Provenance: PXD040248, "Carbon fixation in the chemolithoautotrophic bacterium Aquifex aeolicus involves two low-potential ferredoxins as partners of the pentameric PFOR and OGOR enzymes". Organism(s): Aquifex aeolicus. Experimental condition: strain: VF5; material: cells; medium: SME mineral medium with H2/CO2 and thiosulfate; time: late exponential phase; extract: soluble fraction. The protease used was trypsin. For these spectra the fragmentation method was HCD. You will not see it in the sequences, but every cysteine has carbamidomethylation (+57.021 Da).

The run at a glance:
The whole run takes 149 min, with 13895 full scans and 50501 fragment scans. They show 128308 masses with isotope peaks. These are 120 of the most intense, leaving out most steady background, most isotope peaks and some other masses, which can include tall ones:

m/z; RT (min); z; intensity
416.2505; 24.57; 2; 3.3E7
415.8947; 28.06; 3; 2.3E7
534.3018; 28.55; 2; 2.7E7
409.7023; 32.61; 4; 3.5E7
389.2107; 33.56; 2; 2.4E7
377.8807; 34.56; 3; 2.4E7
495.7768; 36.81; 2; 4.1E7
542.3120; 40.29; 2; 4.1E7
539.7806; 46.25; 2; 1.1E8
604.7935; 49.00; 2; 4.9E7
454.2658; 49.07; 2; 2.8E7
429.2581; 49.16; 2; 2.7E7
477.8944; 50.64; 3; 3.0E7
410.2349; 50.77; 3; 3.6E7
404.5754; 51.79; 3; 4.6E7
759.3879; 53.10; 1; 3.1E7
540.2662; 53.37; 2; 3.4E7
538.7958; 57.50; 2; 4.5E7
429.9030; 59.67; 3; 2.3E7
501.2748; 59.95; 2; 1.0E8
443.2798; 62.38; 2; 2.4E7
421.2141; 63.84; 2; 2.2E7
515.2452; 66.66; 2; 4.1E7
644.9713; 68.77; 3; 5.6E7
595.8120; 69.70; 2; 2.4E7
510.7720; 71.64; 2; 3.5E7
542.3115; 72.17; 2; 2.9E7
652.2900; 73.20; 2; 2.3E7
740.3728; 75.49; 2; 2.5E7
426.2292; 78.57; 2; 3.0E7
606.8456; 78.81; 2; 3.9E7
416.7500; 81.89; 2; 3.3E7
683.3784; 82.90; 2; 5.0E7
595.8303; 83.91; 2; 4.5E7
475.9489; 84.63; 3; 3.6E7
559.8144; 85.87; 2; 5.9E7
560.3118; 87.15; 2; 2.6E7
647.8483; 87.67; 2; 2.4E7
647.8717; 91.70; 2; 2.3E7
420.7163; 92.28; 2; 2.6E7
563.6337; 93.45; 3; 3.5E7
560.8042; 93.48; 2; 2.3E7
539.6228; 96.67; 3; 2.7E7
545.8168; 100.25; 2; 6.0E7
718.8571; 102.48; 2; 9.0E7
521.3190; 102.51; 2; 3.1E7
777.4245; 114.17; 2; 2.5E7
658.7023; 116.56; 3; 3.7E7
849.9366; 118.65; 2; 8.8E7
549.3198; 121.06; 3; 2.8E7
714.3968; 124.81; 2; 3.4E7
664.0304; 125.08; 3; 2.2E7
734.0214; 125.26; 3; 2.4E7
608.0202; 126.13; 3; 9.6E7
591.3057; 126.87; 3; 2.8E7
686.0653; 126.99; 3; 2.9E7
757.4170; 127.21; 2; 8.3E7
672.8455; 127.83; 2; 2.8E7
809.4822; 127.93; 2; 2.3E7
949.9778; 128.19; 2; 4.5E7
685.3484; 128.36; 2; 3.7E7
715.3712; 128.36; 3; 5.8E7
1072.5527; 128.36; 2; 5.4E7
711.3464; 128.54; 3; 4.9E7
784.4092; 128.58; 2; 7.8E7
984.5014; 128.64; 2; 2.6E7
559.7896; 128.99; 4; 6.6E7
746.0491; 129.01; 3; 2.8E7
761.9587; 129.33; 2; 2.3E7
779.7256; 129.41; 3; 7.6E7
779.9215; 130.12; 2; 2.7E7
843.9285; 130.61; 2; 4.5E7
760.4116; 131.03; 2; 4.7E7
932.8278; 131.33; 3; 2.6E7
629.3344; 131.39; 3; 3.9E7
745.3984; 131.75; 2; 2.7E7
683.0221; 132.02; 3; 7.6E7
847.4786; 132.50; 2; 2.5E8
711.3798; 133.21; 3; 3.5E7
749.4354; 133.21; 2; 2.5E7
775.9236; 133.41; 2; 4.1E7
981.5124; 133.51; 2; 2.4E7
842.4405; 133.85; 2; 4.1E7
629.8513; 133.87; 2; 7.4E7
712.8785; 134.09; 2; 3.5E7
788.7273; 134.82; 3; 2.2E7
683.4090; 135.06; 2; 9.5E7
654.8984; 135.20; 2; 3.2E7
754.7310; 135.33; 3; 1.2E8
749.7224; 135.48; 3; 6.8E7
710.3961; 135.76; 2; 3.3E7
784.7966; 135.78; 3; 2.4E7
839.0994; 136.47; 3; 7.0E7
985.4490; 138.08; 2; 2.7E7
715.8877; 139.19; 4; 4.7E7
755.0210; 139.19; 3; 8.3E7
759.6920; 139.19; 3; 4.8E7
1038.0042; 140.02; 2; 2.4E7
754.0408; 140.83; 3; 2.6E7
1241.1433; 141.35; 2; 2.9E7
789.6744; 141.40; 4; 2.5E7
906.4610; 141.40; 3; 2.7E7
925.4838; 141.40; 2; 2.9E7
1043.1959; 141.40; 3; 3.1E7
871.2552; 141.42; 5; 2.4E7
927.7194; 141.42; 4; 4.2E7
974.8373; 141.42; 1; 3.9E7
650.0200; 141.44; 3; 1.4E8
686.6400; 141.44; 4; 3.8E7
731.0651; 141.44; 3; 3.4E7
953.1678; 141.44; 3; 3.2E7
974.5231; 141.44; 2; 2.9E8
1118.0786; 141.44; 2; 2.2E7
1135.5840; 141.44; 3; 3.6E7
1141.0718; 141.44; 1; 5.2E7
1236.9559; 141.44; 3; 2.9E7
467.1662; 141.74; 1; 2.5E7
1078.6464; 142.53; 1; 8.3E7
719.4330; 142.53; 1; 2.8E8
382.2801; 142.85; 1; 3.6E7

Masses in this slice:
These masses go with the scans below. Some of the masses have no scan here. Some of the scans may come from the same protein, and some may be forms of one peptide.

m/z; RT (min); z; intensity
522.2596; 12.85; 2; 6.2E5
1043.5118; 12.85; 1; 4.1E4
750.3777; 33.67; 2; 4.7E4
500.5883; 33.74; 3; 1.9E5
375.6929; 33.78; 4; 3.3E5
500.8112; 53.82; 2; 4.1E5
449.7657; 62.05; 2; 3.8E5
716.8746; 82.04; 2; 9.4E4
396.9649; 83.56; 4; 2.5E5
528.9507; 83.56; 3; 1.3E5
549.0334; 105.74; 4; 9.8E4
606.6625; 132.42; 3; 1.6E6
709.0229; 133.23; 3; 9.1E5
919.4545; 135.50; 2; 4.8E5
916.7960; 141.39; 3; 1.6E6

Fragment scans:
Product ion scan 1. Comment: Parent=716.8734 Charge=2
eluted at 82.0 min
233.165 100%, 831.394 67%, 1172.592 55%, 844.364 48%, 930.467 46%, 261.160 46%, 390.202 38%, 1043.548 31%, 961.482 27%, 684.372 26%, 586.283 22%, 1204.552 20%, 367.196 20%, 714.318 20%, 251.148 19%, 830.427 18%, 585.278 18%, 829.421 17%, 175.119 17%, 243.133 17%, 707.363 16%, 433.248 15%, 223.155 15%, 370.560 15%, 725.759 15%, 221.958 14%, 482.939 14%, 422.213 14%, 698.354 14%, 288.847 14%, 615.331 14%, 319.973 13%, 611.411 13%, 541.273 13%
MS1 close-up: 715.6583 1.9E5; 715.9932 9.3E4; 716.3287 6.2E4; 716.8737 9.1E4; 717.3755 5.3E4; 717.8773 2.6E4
Assigned peaks: 831.394 [y_7+] | 930.467 [y_8+ +V] | 1043.548 [y_9+ +L] | 1172.592 [y_10+ +E] | 261.160 [b_2+ +FI] | 390.202 [b_3+ +E] | 586.283 [y_5-NH3+] | 233.165 [a_2+] | 243.133 [internal-IE]
Interpretation: FIELVNNNENVK (high, 90%)
Probable second peptide in the scan: HIGNYEEVDEETALEMHK, charge 3, m/z 715.32; its peaks: 251.148 [b_2+] | 422.213 [b_4+] | 585.278 [b_5+] | 714.318 [b_6+] | 829.421 [y_7+]

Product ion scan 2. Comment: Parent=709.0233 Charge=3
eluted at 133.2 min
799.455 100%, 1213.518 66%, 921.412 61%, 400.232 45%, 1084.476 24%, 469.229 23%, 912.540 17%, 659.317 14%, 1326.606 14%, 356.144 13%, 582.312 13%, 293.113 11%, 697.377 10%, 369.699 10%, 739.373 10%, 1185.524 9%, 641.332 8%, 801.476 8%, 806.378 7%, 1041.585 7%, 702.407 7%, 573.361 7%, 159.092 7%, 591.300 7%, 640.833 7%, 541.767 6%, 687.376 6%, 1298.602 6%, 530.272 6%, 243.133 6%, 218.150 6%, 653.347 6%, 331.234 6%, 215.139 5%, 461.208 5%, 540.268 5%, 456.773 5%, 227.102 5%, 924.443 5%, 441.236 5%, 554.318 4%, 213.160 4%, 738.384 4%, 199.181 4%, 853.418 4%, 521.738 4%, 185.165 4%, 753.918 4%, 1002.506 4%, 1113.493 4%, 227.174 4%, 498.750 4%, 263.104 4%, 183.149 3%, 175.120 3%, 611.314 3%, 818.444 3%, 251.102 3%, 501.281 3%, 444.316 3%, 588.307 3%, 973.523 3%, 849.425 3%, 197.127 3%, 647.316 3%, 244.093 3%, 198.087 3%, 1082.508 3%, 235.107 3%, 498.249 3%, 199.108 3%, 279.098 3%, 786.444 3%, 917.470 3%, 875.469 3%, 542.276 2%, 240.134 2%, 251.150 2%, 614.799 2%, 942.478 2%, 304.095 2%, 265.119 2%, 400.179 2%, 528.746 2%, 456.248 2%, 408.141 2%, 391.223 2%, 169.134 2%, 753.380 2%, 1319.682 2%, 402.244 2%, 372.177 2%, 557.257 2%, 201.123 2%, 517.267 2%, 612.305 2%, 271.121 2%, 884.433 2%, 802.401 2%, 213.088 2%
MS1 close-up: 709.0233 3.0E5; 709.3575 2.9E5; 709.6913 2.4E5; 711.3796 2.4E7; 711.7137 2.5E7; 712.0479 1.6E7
Assigned peaks: 218.150 [y_2+ +AK] | 331.234 [y_3+ +I] | 444.316 [y_4+ +L] | 573.361 [y_5+ +E] | 702.407 [y_6+ +E] | 799.455 [y_7+ +P] | 400.232 [y_7++] | 912.540 [y_8+ +L] | 456.773 [y_8++] | 1041.585 [y_9+ +E] | 1319.682 [y_11+ +DY] | 201.123 [b_3++ +MRI] | 530.272 [b_4+ +E] | 659.317 [b_5+ +E] | 806.378 [b_6+ +F] | 921.412 [b_7+ +D] | 461.208 [b_7++] | 1084.476 [b_8+ +Y] | 1213.518 [b_9+ +E] | 1326.606 [b_10+ +L] | 391.223 [y_7-H2O++] | 271.121 [b_2-NH3+] | 1185.524 [a_9+] | 1298.602 [a_10+] | 199.108 [internal-PE-CO] | 199.181 [internal-LI-CO] | 215.139 [internal-IE-CO] | 227.102 [internal-PE] | 227.174 [internal-LI] | 235.107 [internal-FD-CO] | 243.133 [internal-IE] | 251.102 [internal-DY-CO] | 263.104 [internal-FD] | 265.119 [internal-YE-CO] | 279.098 [internal-DY] | 293.113 [internal-YE] | 356.144 [internal-PEE] | 372.177 [internal-IEE] | 408.141 [internal-DYE] | 469.229 [internal-ELPE] | 582.312 [internal-PEELI] | 653.347 [internal-PEELIA]
Interpretation: MRIEEFDYELPEELIAK (very high, 99%)

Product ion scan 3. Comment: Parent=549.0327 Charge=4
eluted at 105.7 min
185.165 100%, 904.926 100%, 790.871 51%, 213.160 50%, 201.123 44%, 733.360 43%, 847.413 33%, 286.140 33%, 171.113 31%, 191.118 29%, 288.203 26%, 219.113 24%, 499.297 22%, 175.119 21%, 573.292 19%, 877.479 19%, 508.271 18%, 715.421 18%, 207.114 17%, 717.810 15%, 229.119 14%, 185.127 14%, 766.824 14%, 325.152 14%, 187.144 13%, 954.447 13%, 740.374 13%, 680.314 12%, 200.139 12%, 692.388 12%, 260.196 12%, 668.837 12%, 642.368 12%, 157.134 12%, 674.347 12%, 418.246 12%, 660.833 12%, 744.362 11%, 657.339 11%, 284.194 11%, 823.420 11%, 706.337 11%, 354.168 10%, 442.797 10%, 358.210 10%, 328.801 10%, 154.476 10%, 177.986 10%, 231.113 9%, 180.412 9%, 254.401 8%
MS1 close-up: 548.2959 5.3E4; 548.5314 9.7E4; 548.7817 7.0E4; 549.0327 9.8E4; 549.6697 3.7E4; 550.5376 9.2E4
Assigned peaks: 260.196 [y_2+ +LK] | 668.837 [y_11++] | 733.360 [y_12++ +E] | 790.871 [y_13++ +D] | 847.413 [y_14++ +I] | 904.926 [y_15++ +D] | 213.160 [b_2+ +VI] | 284.194 [b_3+ +A] | 185.165 [a_2+] | 286.140 [internal-AVD]
Interpretation: VIAVDIDEGADREHFTYLK isolated at M+2 (high, 90%)

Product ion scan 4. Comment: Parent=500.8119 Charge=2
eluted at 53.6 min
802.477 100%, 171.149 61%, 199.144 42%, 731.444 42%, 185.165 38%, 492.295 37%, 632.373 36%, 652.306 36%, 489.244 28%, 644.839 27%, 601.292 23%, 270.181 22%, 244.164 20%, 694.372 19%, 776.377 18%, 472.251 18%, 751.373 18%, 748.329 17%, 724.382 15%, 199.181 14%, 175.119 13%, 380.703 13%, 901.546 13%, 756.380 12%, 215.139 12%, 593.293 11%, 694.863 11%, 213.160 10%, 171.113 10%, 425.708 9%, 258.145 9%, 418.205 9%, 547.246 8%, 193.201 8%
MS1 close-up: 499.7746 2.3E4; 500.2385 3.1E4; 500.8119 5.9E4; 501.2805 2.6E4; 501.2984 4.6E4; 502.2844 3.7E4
Assigned peaks: 175.119 [y_1+ +R] | 632.373 [y_6+] | 731.444 [y_7+ +V] | 802.477 [y_8+ +A] | 901.546 [y_9+ +V] | 199.144 [b_2+ +VV] | 270.181 [b_3+ +A] | 171.149 [a_2+] | 492.295 [parent-NH3++] | 171.113 [internal-VA] | 258.145 [internal-VGT]
Interpretation: VVAVGTTVVR (very high, 99%)

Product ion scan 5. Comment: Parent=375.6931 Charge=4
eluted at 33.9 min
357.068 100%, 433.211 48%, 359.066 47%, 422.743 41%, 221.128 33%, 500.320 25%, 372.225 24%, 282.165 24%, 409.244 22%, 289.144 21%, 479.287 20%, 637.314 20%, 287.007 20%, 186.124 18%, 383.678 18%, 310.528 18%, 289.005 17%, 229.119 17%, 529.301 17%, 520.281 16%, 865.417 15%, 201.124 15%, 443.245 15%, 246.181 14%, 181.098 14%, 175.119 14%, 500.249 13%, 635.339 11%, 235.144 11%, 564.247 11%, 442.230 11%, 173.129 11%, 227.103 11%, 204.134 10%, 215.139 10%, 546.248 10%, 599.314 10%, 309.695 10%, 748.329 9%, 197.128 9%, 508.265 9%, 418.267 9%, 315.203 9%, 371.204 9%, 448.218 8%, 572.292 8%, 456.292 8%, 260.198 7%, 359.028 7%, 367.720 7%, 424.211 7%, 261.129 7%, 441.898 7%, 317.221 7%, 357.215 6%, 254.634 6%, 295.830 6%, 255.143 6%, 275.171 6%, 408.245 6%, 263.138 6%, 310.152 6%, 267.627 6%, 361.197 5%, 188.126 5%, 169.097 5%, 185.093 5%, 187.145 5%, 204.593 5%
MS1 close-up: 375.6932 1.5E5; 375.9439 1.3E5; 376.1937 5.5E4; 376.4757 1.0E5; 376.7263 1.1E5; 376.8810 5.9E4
Assigned peaks: 246.181 [y_2+ +VK] | 409.244 [y_3+ +Y] | 635.339 [y_5+ +PE] | 229.119 [b_2+ +VE] | 865.417 [b_7+] | 433.211 [b_7++] | 289.144 [b_7+++] | 520.281 [y_4-H2O+] | 201.124 [a_2+]
Interpretation: VEEHRVDPEYVK (high, 90%)

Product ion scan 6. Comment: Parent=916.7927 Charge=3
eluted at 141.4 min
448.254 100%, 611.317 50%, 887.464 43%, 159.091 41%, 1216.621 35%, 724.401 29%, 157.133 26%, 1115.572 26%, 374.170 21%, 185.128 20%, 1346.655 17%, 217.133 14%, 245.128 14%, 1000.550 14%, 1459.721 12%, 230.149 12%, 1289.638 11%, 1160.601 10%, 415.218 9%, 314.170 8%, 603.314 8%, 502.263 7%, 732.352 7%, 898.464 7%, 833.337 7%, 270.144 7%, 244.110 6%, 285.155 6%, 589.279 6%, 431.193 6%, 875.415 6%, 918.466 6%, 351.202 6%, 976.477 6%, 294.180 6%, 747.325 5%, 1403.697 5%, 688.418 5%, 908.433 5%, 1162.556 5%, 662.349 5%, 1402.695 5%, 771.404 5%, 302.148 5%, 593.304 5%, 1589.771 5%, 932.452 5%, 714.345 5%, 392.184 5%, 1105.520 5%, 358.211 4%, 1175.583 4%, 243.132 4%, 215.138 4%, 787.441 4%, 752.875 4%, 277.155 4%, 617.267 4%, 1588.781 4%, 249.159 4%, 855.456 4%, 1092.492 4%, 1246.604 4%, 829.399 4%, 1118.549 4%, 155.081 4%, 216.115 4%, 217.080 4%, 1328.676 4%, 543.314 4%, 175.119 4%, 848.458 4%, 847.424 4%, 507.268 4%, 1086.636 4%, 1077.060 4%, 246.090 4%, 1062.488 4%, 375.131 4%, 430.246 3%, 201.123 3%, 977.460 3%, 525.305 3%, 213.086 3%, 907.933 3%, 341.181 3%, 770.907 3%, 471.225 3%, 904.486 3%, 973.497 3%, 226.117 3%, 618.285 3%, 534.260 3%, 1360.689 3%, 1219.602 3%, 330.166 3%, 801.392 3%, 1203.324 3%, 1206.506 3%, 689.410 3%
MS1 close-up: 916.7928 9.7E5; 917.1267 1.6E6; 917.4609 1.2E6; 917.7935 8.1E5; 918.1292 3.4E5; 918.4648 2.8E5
Assigned peaks: 294.180 [y_2+ +FK] | 351.202 [y_3+ +G] | 448.254 [y_4+ +P] | 611.317 [y_5+ +Y] | 724.401 [y_6+ +I] | 887.464 [y_7+ +Y] | 1000.550 [y_8+ +L] | 1115.572 [y_9+ +D] | 1216.621 [y_10+ +T] | 1402.695 [y_11+ +W] | 1459.721 [y_12+ +G] | 185.128 [b_2+ +AL] | 314.170 [b_3+ +E] | 415.218 [b_4+ +T] | 543.314 [b_5+ +K] | 507.268 [b_9++] | 1160.601 [b_10+ +F] | 1289.638 [b_11+ +E] | 1346.655 [b_12+ +G] | 277.155 [y_2-NH3+] | 430.246 [y_4-H2O+] | 216.115 [y_4-NH3++] | 907.933 [y_15-H2O++] | 908.433 [y_15-NH3++] | 525.305 [b_5-H2O+] | 898.464 [b_8-H2O+] | 157.133 [a_2+] | 155.081 [internal-PG] | 215.138 [internal-LE-CO] | 217.080 [internal-TD] | 217.133 [internal-PF-CO] | 230.149 [internal-TK] | 243.132 [internal-LE] | 245.128 [internal-PF] | 302.148 [internal-PGF] | 330.166 [internal-TDL] | 374.170 [internal-PFE] | 392.184 [internal-DLY] | 431.193 [internal-PFEG] | 471.225 [internal-PFEP] | 502.263 [internal-KPFE] | 617.267 [internal-PFEGW] | 159.091 [imm W] | 1403.697 [y_11+ 13C]
Interpretation: ALETKPFEPFEGWTDLYIYPGFK (very high, 99%)

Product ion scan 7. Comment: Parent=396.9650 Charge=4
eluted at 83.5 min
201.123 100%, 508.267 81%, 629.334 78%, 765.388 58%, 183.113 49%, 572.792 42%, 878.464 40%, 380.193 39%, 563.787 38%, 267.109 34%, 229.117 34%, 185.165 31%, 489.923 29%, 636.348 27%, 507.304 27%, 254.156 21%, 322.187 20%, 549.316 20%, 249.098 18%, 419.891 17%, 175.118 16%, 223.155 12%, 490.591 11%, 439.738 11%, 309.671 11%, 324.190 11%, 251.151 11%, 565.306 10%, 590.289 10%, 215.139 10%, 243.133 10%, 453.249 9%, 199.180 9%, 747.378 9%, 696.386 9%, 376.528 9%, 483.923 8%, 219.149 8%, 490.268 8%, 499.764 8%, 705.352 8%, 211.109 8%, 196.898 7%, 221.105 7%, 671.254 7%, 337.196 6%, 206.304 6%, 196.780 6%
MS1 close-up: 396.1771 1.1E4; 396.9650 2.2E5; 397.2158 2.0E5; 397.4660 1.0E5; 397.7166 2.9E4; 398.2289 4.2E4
Assigned peaks: 175.118 [y_1+ +R] | 322.187 [y_2+ +F] | 507.304 [y_4+ +GK] | 254.156 [y_4++] | 636.348 [y_5+ +E] | 765.388 [y_6+ +E] | 878.464 [y_7+ +I] | 439.738 [y_7++] | 508.267 [y_8++ +H] | 572.792 [y_9++ +E] | 629.334 [y_10++ +L] | 419.891 [y_10+++] | 229.117 [b_2+ +VE] | 309.671 [y_5-H2O++] | 747.378 [y_6-H2O+] | 499.764 [y_8-NH3++] | 563.787 [y_9-H2O++] | 211.109 [b_2-H2O+] | 201.123 [a_2+] | 215.139 [internal-LE-CO] | 223.155 [internal-HI-CO] | 243.133 [internal-LE] | 249.098 [internal-EH-H2O] | 251.151 [internal-HI] | 267.109 [internal-EH] | 380.193 [internal-LEH]
Interpretation: VEVLEHIEEGKFR (very high, 99%)

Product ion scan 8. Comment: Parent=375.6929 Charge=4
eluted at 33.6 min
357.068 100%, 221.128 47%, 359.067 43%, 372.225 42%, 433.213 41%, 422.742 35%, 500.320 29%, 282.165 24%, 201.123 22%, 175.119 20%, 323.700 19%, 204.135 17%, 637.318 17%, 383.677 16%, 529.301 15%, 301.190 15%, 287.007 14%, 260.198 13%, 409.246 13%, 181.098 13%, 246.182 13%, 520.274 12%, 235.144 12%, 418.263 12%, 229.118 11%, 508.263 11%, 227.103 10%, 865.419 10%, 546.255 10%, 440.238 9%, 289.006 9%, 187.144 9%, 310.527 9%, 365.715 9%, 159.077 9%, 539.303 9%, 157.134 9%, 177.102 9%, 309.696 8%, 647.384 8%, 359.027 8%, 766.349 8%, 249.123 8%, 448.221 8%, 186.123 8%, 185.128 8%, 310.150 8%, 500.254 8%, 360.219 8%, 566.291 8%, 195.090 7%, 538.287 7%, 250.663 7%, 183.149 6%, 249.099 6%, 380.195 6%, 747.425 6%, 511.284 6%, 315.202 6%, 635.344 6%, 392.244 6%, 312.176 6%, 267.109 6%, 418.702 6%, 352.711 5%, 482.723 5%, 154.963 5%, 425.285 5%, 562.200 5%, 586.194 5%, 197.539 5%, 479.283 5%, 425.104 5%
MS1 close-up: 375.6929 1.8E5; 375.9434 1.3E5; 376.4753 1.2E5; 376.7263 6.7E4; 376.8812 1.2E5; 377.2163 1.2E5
Same precursor as scan 5 and at about the same time. Recurring here: that scan's b_2+, b_7+, b_7++, y_2+, y_3+ and y_5+.
Assigned peaks: 246.182 [y_2+ +VK] | 409.246 [y_3+ +Y] | 538.287 [y_4+ +E] | 635.344 [y_5+ +P] | 229.118 [b_2+ +VE] | 865.419 [b_7+] | 433.213 [b_7++] | 546.255 [b_9++ +PE] | 520.274 [y_4-H2O+] | 201.123 [a_2+]
Interpretation: VEEHRVDPEYVK (high, 90%)

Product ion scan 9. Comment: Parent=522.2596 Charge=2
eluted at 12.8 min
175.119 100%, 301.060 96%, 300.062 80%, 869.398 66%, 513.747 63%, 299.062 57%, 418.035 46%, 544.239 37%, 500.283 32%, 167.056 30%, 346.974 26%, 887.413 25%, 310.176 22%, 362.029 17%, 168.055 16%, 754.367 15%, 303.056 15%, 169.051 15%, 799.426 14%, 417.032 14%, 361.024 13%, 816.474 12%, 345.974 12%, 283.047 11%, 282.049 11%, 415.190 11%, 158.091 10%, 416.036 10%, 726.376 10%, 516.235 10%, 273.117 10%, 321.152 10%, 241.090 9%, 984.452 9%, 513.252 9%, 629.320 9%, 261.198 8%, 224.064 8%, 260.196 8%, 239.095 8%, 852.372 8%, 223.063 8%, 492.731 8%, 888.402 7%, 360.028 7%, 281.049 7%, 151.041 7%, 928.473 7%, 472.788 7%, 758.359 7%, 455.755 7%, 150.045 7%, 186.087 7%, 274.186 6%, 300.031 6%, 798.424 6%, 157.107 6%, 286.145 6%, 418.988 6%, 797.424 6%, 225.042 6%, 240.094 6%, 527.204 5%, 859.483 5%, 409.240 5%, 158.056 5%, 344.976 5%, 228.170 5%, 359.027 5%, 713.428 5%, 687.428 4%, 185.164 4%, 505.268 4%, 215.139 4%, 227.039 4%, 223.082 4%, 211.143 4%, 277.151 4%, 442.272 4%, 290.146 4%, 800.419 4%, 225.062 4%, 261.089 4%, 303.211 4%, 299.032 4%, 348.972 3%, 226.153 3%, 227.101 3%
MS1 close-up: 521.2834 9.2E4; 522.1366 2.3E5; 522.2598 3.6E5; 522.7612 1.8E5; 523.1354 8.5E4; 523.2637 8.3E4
Assigned peaks: 175.119 [y_1+ +R] | 290.146 [y_2+ +D] | 500.283 [y_4+ +PI] | 629.320 [y_5+ +E] | 758.359 [y_6+ +E] | 887.413 [y_7+ +E] | 286.145 [b_2+ +RE] | 415.190 [b_3+ +E] | 544.239 [b_4+ +E] | 321.152 [b_5++ +P] | 754.367 [b_6+ +I] | 869.398 [b_7+ +D] | 157.107 [y_1-H2O+] | 158.091 [y_1-NH3+] | 273.117 [y_2-NH3+] | 527.204 [b_4-NH3+] | 852.372 [b_7-NH3+] | 726.376 [a_6+] | 513.252 [parent-H2O++] | 513.747 [parent-NH3++]
Interpretation: REEEPIDR (very high, 99%)

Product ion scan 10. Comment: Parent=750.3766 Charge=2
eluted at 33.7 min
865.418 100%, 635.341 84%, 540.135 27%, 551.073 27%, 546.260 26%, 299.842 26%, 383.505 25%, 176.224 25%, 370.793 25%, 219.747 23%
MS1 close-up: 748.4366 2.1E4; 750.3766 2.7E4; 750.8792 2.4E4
Same neutral mass as scan 8, at another charge and at about the same time. Recurring here: that scan's b_7+, b_9++ and y_5+.
Assigned peaks: 635.341 [y_5+] | 865.418 [b_7+] | 546.260 [b_9++ +PE]
Interpretation: VEEHRVDPEYVK (low, 60%)

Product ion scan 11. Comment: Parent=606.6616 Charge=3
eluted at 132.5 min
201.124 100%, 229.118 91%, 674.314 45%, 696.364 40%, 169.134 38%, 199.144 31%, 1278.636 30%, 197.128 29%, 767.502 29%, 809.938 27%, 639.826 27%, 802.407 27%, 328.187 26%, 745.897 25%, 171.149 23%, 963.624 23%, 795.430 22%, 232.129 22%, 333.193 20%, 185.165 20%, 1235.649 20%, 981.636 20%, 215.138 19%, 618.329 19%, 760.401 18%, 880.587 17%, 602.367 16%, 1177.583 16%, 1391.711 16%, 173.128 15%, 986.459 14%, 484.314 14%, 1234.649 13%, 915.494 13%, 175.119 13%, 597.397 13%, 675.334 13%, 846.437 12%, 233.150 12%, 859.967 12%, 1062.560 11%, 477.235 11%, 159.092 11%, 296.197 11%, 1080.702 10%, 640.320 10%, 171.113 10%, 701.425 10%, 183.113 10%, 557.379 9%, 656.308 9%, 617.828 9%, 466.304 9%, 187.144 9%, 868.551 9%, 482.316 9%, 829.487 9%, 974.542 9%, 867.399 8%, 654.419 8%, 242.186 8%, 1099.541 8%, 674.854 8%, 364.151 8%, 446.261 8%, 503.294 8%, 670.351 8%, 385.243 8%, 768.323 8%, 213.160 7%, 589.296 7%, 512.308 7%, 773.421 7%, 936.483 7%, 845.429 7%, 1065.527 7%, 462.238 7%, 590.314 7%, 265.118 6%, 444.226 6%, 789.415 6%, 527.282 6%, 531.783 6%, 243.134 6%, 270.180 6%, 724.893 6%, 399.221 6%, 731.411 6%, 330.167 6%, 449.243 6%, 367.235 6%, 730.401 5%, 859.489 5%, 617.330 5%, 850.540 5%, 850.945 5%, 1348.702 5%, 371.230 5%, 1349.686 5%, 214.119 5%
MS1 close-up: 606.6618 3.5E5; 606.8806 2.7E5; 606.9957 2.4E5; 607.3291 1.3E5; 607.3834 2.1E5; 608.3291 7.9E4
Assigned peaks: 333.193 [y_2+ +WK] | 462.238 [y_3+ +E] | 674.314 [y_5+ +PD] | 802.407 [y_6+ +K] | 915.494 [y_7+ +I] | 1062.560 [y_8+ +F] | 531.783 [y_8++] | 1177.583 [y_9+ +D] | 589.296 [y_9++] | 1278.636 [y_10+ +T] | 639.826 [y_10++] | 1391.711 [y_11+ +L] | 696.364 [y_11++] | 745.897 [y_12++ +V] | 795.430 [y_13++ +V] | 229.118 [b_2+ +VE] | 328.187 [b_3+ +V] | 444.226 [y_3-H2O+] | 656.308 [y_5-H2O+] | 449.243 [y_7-H2O++] | 850.945 [y_14-H2O++] | 670.351 [b_12-NH3++] | 201.124 [a_2+] | 171.149 [internal-VV-CO] | 185.165 [internal-VL-CO] | 187.144 [internal-LT-CO] | 197.128 [internal-LT-H2O] | 199.144 [internal-VV] | 213.160 [internal-VL] | 215.138 [internal-LT] | 330.167 [internal-LTD] | 364.151 [internal-TDF] | 477.235 [internal-LTDF] | 159.092 [imm W]
Interpretation: VEVVLTDFIKPDEWK (very high, 99%)
Probable second peptide in the scan: LKELLGLLTVN, charge 2, m/z 606.88; its peaks: 232.129 [y_2+] | 242.186 [b_2+] | 371.230 [b_3+] | 446.261 [y_4+] | 484.314 [b_4+] | 597.397 [b_5+] | 654.419 [b_6+] | 767.502 [b_7+] | 880.587 [b_8+] | 981.636 [b_9+] | 1080.702 [b_10+]

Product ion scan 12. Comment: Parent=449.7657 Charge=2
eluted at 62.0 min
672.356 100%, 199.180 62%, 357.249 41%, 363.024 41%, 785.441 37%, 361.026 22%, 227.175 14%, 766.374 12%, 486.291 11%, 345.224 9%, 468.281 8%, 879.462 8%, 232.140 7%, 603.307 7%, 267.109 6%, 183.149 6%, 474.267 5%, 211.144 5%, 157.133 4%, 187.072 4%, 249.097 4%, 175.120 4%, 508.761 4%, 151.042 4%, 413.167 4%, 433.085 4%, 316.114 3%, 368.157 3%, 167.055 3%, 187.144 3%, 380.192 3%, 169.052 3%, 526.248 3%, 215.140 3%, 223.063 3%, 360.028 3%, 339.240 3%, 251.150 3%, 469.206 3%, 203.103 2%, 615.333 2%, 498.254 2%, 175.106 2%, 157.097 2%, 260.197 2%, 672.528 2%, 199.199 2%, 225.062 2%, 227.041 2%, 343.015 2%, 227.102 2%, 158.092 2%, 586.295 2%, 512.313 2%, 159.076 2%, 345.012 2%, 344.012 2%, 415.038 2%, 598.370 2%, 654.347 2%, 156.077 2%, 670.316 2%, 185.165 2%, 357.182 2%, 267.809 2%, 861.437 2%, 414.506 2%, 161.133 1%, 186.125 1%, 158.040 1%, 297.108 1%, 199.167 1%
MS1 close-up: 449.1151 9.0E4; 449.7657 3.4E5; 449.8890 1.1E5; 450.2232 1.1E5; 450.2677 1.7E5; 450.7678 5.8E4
Assigned peaks: 260.197 [y_2+ +LK] | 357.249 [y_3+ +P] | 486.291 [y_4+ +E] | 615.333 [y_5+ +E] | 672.356 [y_6+ +G] | 785.441 [y_7+ +L] | 227.175 [b_2+ +LL] | 339.240 [y_3-H2O+] | 468.281 [y_4-H2O+] | 654.347 [y_6-H2O+] | 199.180 [a_2+] | 159.076 [internal-GE-CO] | 183.149 [internal-PL-CO] | 187.072 [internal-GE] | 211.144 [internal-PL] | 227.102 [internal-EP] | 316.114 [internal-GEE] | 413.167 [internal-GEEP]
Interpretation: LLGEEPLK (very high, 99%)
Probable second peptide in the scan: TTEHLYEELGR, charge 3, m/z 449.89; its peaks: 175.120 [y_1+] | 203.103 [b_2+] | 232.140 [y_2+] | 345.224 [y_3+] | 469.206 [b_4+] | 474.267 [y_4+] | 603.307 [y_5+] | 766.374 [y_6+] | 879.462 [y_7+]

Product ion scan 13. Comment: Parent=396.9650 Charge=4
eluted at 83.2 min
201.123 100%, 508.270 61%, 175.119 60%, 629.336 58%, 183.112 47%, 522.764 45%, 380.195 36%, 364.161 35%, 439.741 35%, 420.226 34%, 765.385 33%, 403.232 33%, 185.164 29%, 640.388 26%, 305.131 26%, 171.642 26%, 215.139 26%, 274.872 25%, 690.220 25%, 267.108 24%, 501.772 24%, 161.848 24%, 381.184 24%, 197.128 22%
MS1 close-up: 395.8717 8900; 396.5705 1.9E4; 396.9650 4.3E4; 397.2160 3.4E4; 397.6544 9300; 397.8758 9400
Same precursor as scan 7 and at about the same time. The peaks in common include scan 7's y_1+, y_6+, y_7++, y_8++ and y_10++.
Assigned peaks: 175.119 [y_1+ +R] | 765.385 [y_6+] | 439.741 [y_7++ +I] | 508.270 [y_8++ +H] | 629.336 [y_10++ +LE] | 201.123 [a_2+] | 380.195 [internal-LEH]
Interpretation: VEVLEHIEEGKFR (high, 90%)

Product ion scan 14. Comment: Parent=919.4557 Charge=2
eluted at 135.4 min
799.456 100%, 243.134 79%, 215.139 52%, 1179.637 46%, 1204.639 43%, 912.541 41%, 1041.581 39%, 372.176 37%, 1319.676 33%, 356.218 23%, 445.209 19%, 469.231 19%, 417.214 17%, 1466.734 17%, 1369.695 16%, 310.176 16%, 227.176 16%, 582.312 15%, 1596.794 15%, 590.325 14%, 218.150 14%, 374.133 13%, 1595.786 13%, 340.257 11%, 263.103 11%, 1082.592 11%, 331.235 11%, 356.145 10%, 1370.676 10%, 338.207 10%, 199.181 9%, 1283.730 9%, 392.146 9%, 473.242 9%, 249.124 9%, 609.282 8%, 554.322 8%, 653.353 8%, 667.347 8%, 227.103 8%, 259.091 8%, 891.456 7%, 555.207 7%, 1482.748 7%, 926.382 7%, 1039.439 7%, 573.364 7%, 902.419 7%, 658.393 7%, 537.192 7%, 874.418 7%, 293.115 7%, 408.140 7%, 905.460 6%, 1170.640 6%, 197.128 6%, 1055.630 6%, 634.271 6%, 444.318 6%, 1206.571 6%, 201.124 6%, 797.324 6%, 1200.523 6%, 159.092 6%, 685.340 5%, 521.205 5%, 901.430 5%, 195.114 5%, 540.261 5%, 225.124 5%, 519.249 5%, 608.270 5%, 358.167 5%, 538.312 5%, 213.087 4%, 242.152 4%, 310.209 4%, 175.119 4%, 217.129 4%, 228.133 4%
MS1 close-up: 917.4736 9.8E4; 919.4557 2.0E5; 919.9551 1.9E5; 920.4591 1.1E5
Compared with scan 2, the neutral mass is about 287.15 Da lighter. Recurring here: that scan's y_2+, y_3+, y_4+, y_5+, y_7+, y_8+, y_9+ and y_11+. Shifted by that mass: scan 2's b_5+ to 372.176 (b_3+ here), b_7+ to 634.271 (b_5+ here), b_9+ to 926.382 (b_7+ here).
Assigned peaks: 218.150 [y_2+ +AK] | 331.235 [y_3+ +I] | 444.318 [y_4+ +L] | 573.364 [y_5+ +E] | 799.456 [y_7+ +PE] | 912.541 [y_8+ +L] | 1041.581 [y_9+ +E] | 1204.639 [y_10+ +Y] | 1319.676 [y_11+ +D] | 1466.734 [y_12+ +F] | 1595.786 [y_13+ +E] | 243.134 [b_2+ +IE] | 372.176 [b_3+ +E] | 519.249 [b_4+ +F] | 634.271 [b_5+ +D] | 926.382 [b_7+ +YE] | 201.124 [y_2-NH3+] | 225.124 [b_2-H2O+] | 215.139 [a_2+] | 199.181 [internal-LI-CO] | 227.103 [internal-PE] | 227.176 [internal-LI] | 259.091 [internal-EE] | 263.103 [internal-FD] | 293.115 [internal-YE] | 338.207 [internal-ELI-H2O] | 356.145 [internal-PEE] | 356.218 [internal-ELI] | 374.133 [internal-EFD-H2O] | 392.146 [internal-EFD] | 408.140 [internal-DYE] | 469.231 [internal-ELPE] | 555.207 [internal-EFDY] | 582.312 [internal-PEELI] | 653.353 [internal-PEELIA] | 1596.794 [y_13+ 13C]
Interpretation: IEEFDYELPEELIAK (very high, 99%)

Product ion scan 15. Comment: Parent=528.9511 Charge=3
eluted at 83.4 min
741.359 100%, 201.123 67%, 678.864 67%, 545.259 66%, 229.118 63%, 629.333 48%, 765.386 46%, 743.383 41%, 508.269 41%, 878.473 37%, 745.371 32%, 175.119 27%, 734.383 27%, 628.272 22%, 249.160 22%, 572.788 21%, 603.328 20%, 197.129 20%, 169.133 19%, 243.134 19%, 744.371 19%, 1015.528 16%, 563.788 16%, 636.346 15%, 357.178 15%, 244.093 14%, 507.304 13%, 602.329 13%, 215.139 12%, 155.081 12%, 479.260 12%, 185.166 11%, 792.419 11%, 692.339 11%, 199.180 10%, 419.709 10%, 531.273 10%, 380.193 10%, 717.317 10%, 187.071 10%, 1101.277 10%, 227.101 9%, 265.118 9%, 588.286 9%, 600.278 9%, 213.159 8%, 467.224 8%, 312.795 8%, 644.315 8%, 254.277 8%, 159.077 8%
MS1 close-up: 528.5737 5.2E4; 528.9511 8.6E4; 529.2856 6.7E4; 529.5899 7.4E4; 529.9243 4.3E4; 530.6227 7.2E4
Same neutral mass as scan 7, at another charge and at about the same time. Shared peaks include scan 7's y_1+, y_4+, y_5+, y_6+, y_7+, y_8++, y_9++ and y_10++.
Assigned peaks: 175.119 [y_1+ +R] | 507.304 [y_4+ +GKF] | 636.346 [y_5+ +E] | 765.386 [y_6+ +E] | 878.473 [y_7+ +I] | 1015.528 [y_8+ +H] | 508.269 [y_8++] | 572.788 [y_9++ +E] | 629.333 [y_10++ +L] | 678.864 [y_11++ +V] | 743.383 [y_12++ +E] | 229.118 [b_2+ +VE] | 563.788 [y_9-H2O++] | 734.383 [y_12-H2O++] | 201.123 [a_2+] | 159.077 [internal-EG-CO] | 185.166 [internal-VL-CO] | 187.071 [internal-EG] | 213.159 [internal-VL] | 215.139 [internal-LE-CO] | 243.134 [internal-LE] | 380.193 [internal-LEH] | 479.260 [internal-VLEH]
Interpretation: VEVLEHIEEGKFR (very high, 99%)

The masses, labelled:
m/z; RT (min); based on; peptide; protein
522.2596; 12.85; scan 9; REEEPIDR; queA
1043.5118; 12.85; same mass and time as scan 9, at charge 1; REEEPIDR; queA
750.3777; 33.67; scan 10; VEEHRVDPEYVK (uncertain); queA, if the peptide is right
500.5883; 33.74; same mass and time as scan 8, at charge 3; VEEHRVDPEYVK; queA
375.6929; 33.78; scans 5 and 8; VEEHRVDPEYVK; queA
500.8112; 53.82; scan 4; VVAVGTTVVR; queA
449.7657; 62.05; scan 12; LLGEEPLK; queA
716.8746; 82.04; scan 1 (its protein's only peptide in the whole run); FIELVNNNENVK; Methyltransferase domain-containing protein (O66752) (rests on one peptide)
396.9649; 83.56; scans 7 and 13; VEVLEHIEEGKFR; queA
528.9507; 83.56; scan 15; VEVLEHIEEGKFR; queA
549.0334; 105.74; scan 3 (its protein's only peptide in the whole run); VIAVDIDEGADREHFTYLK isolated at M+2; Methyltransferase domain-containing protein (O66752) (rests on one peptide)
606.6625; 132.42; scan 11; VEVVLTDFIKPDEWK; queA
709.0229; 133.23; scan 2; MRIEEFDYELPEELIAK; queA
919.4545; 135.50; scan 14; IEEFDYELPEELIAK; queA
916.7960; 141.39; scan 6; ALETKPFEPFEGWTDLYIYPGFK; queA

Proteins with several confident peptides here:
- Scans 1 and 3: 2 peptides of Methyltransferase domain-containing protein (aq_442, O66752). These scans cover residues 85-103 and 143-154 of its 219 residues.
- Scans 2, 4, 5, 6, 7, 8, 9, 11, 12, 13, 14 and 15: 9 peptides of S-adenosylmethionine:tRNA ribosyltransferase-isomerase (queA, O67043). These scans cover residues 1-17, 78-92, 114-126, 129-136, 152-159, 217-228 and 247-279 of its 334 residues. Scan 10 may belong here too.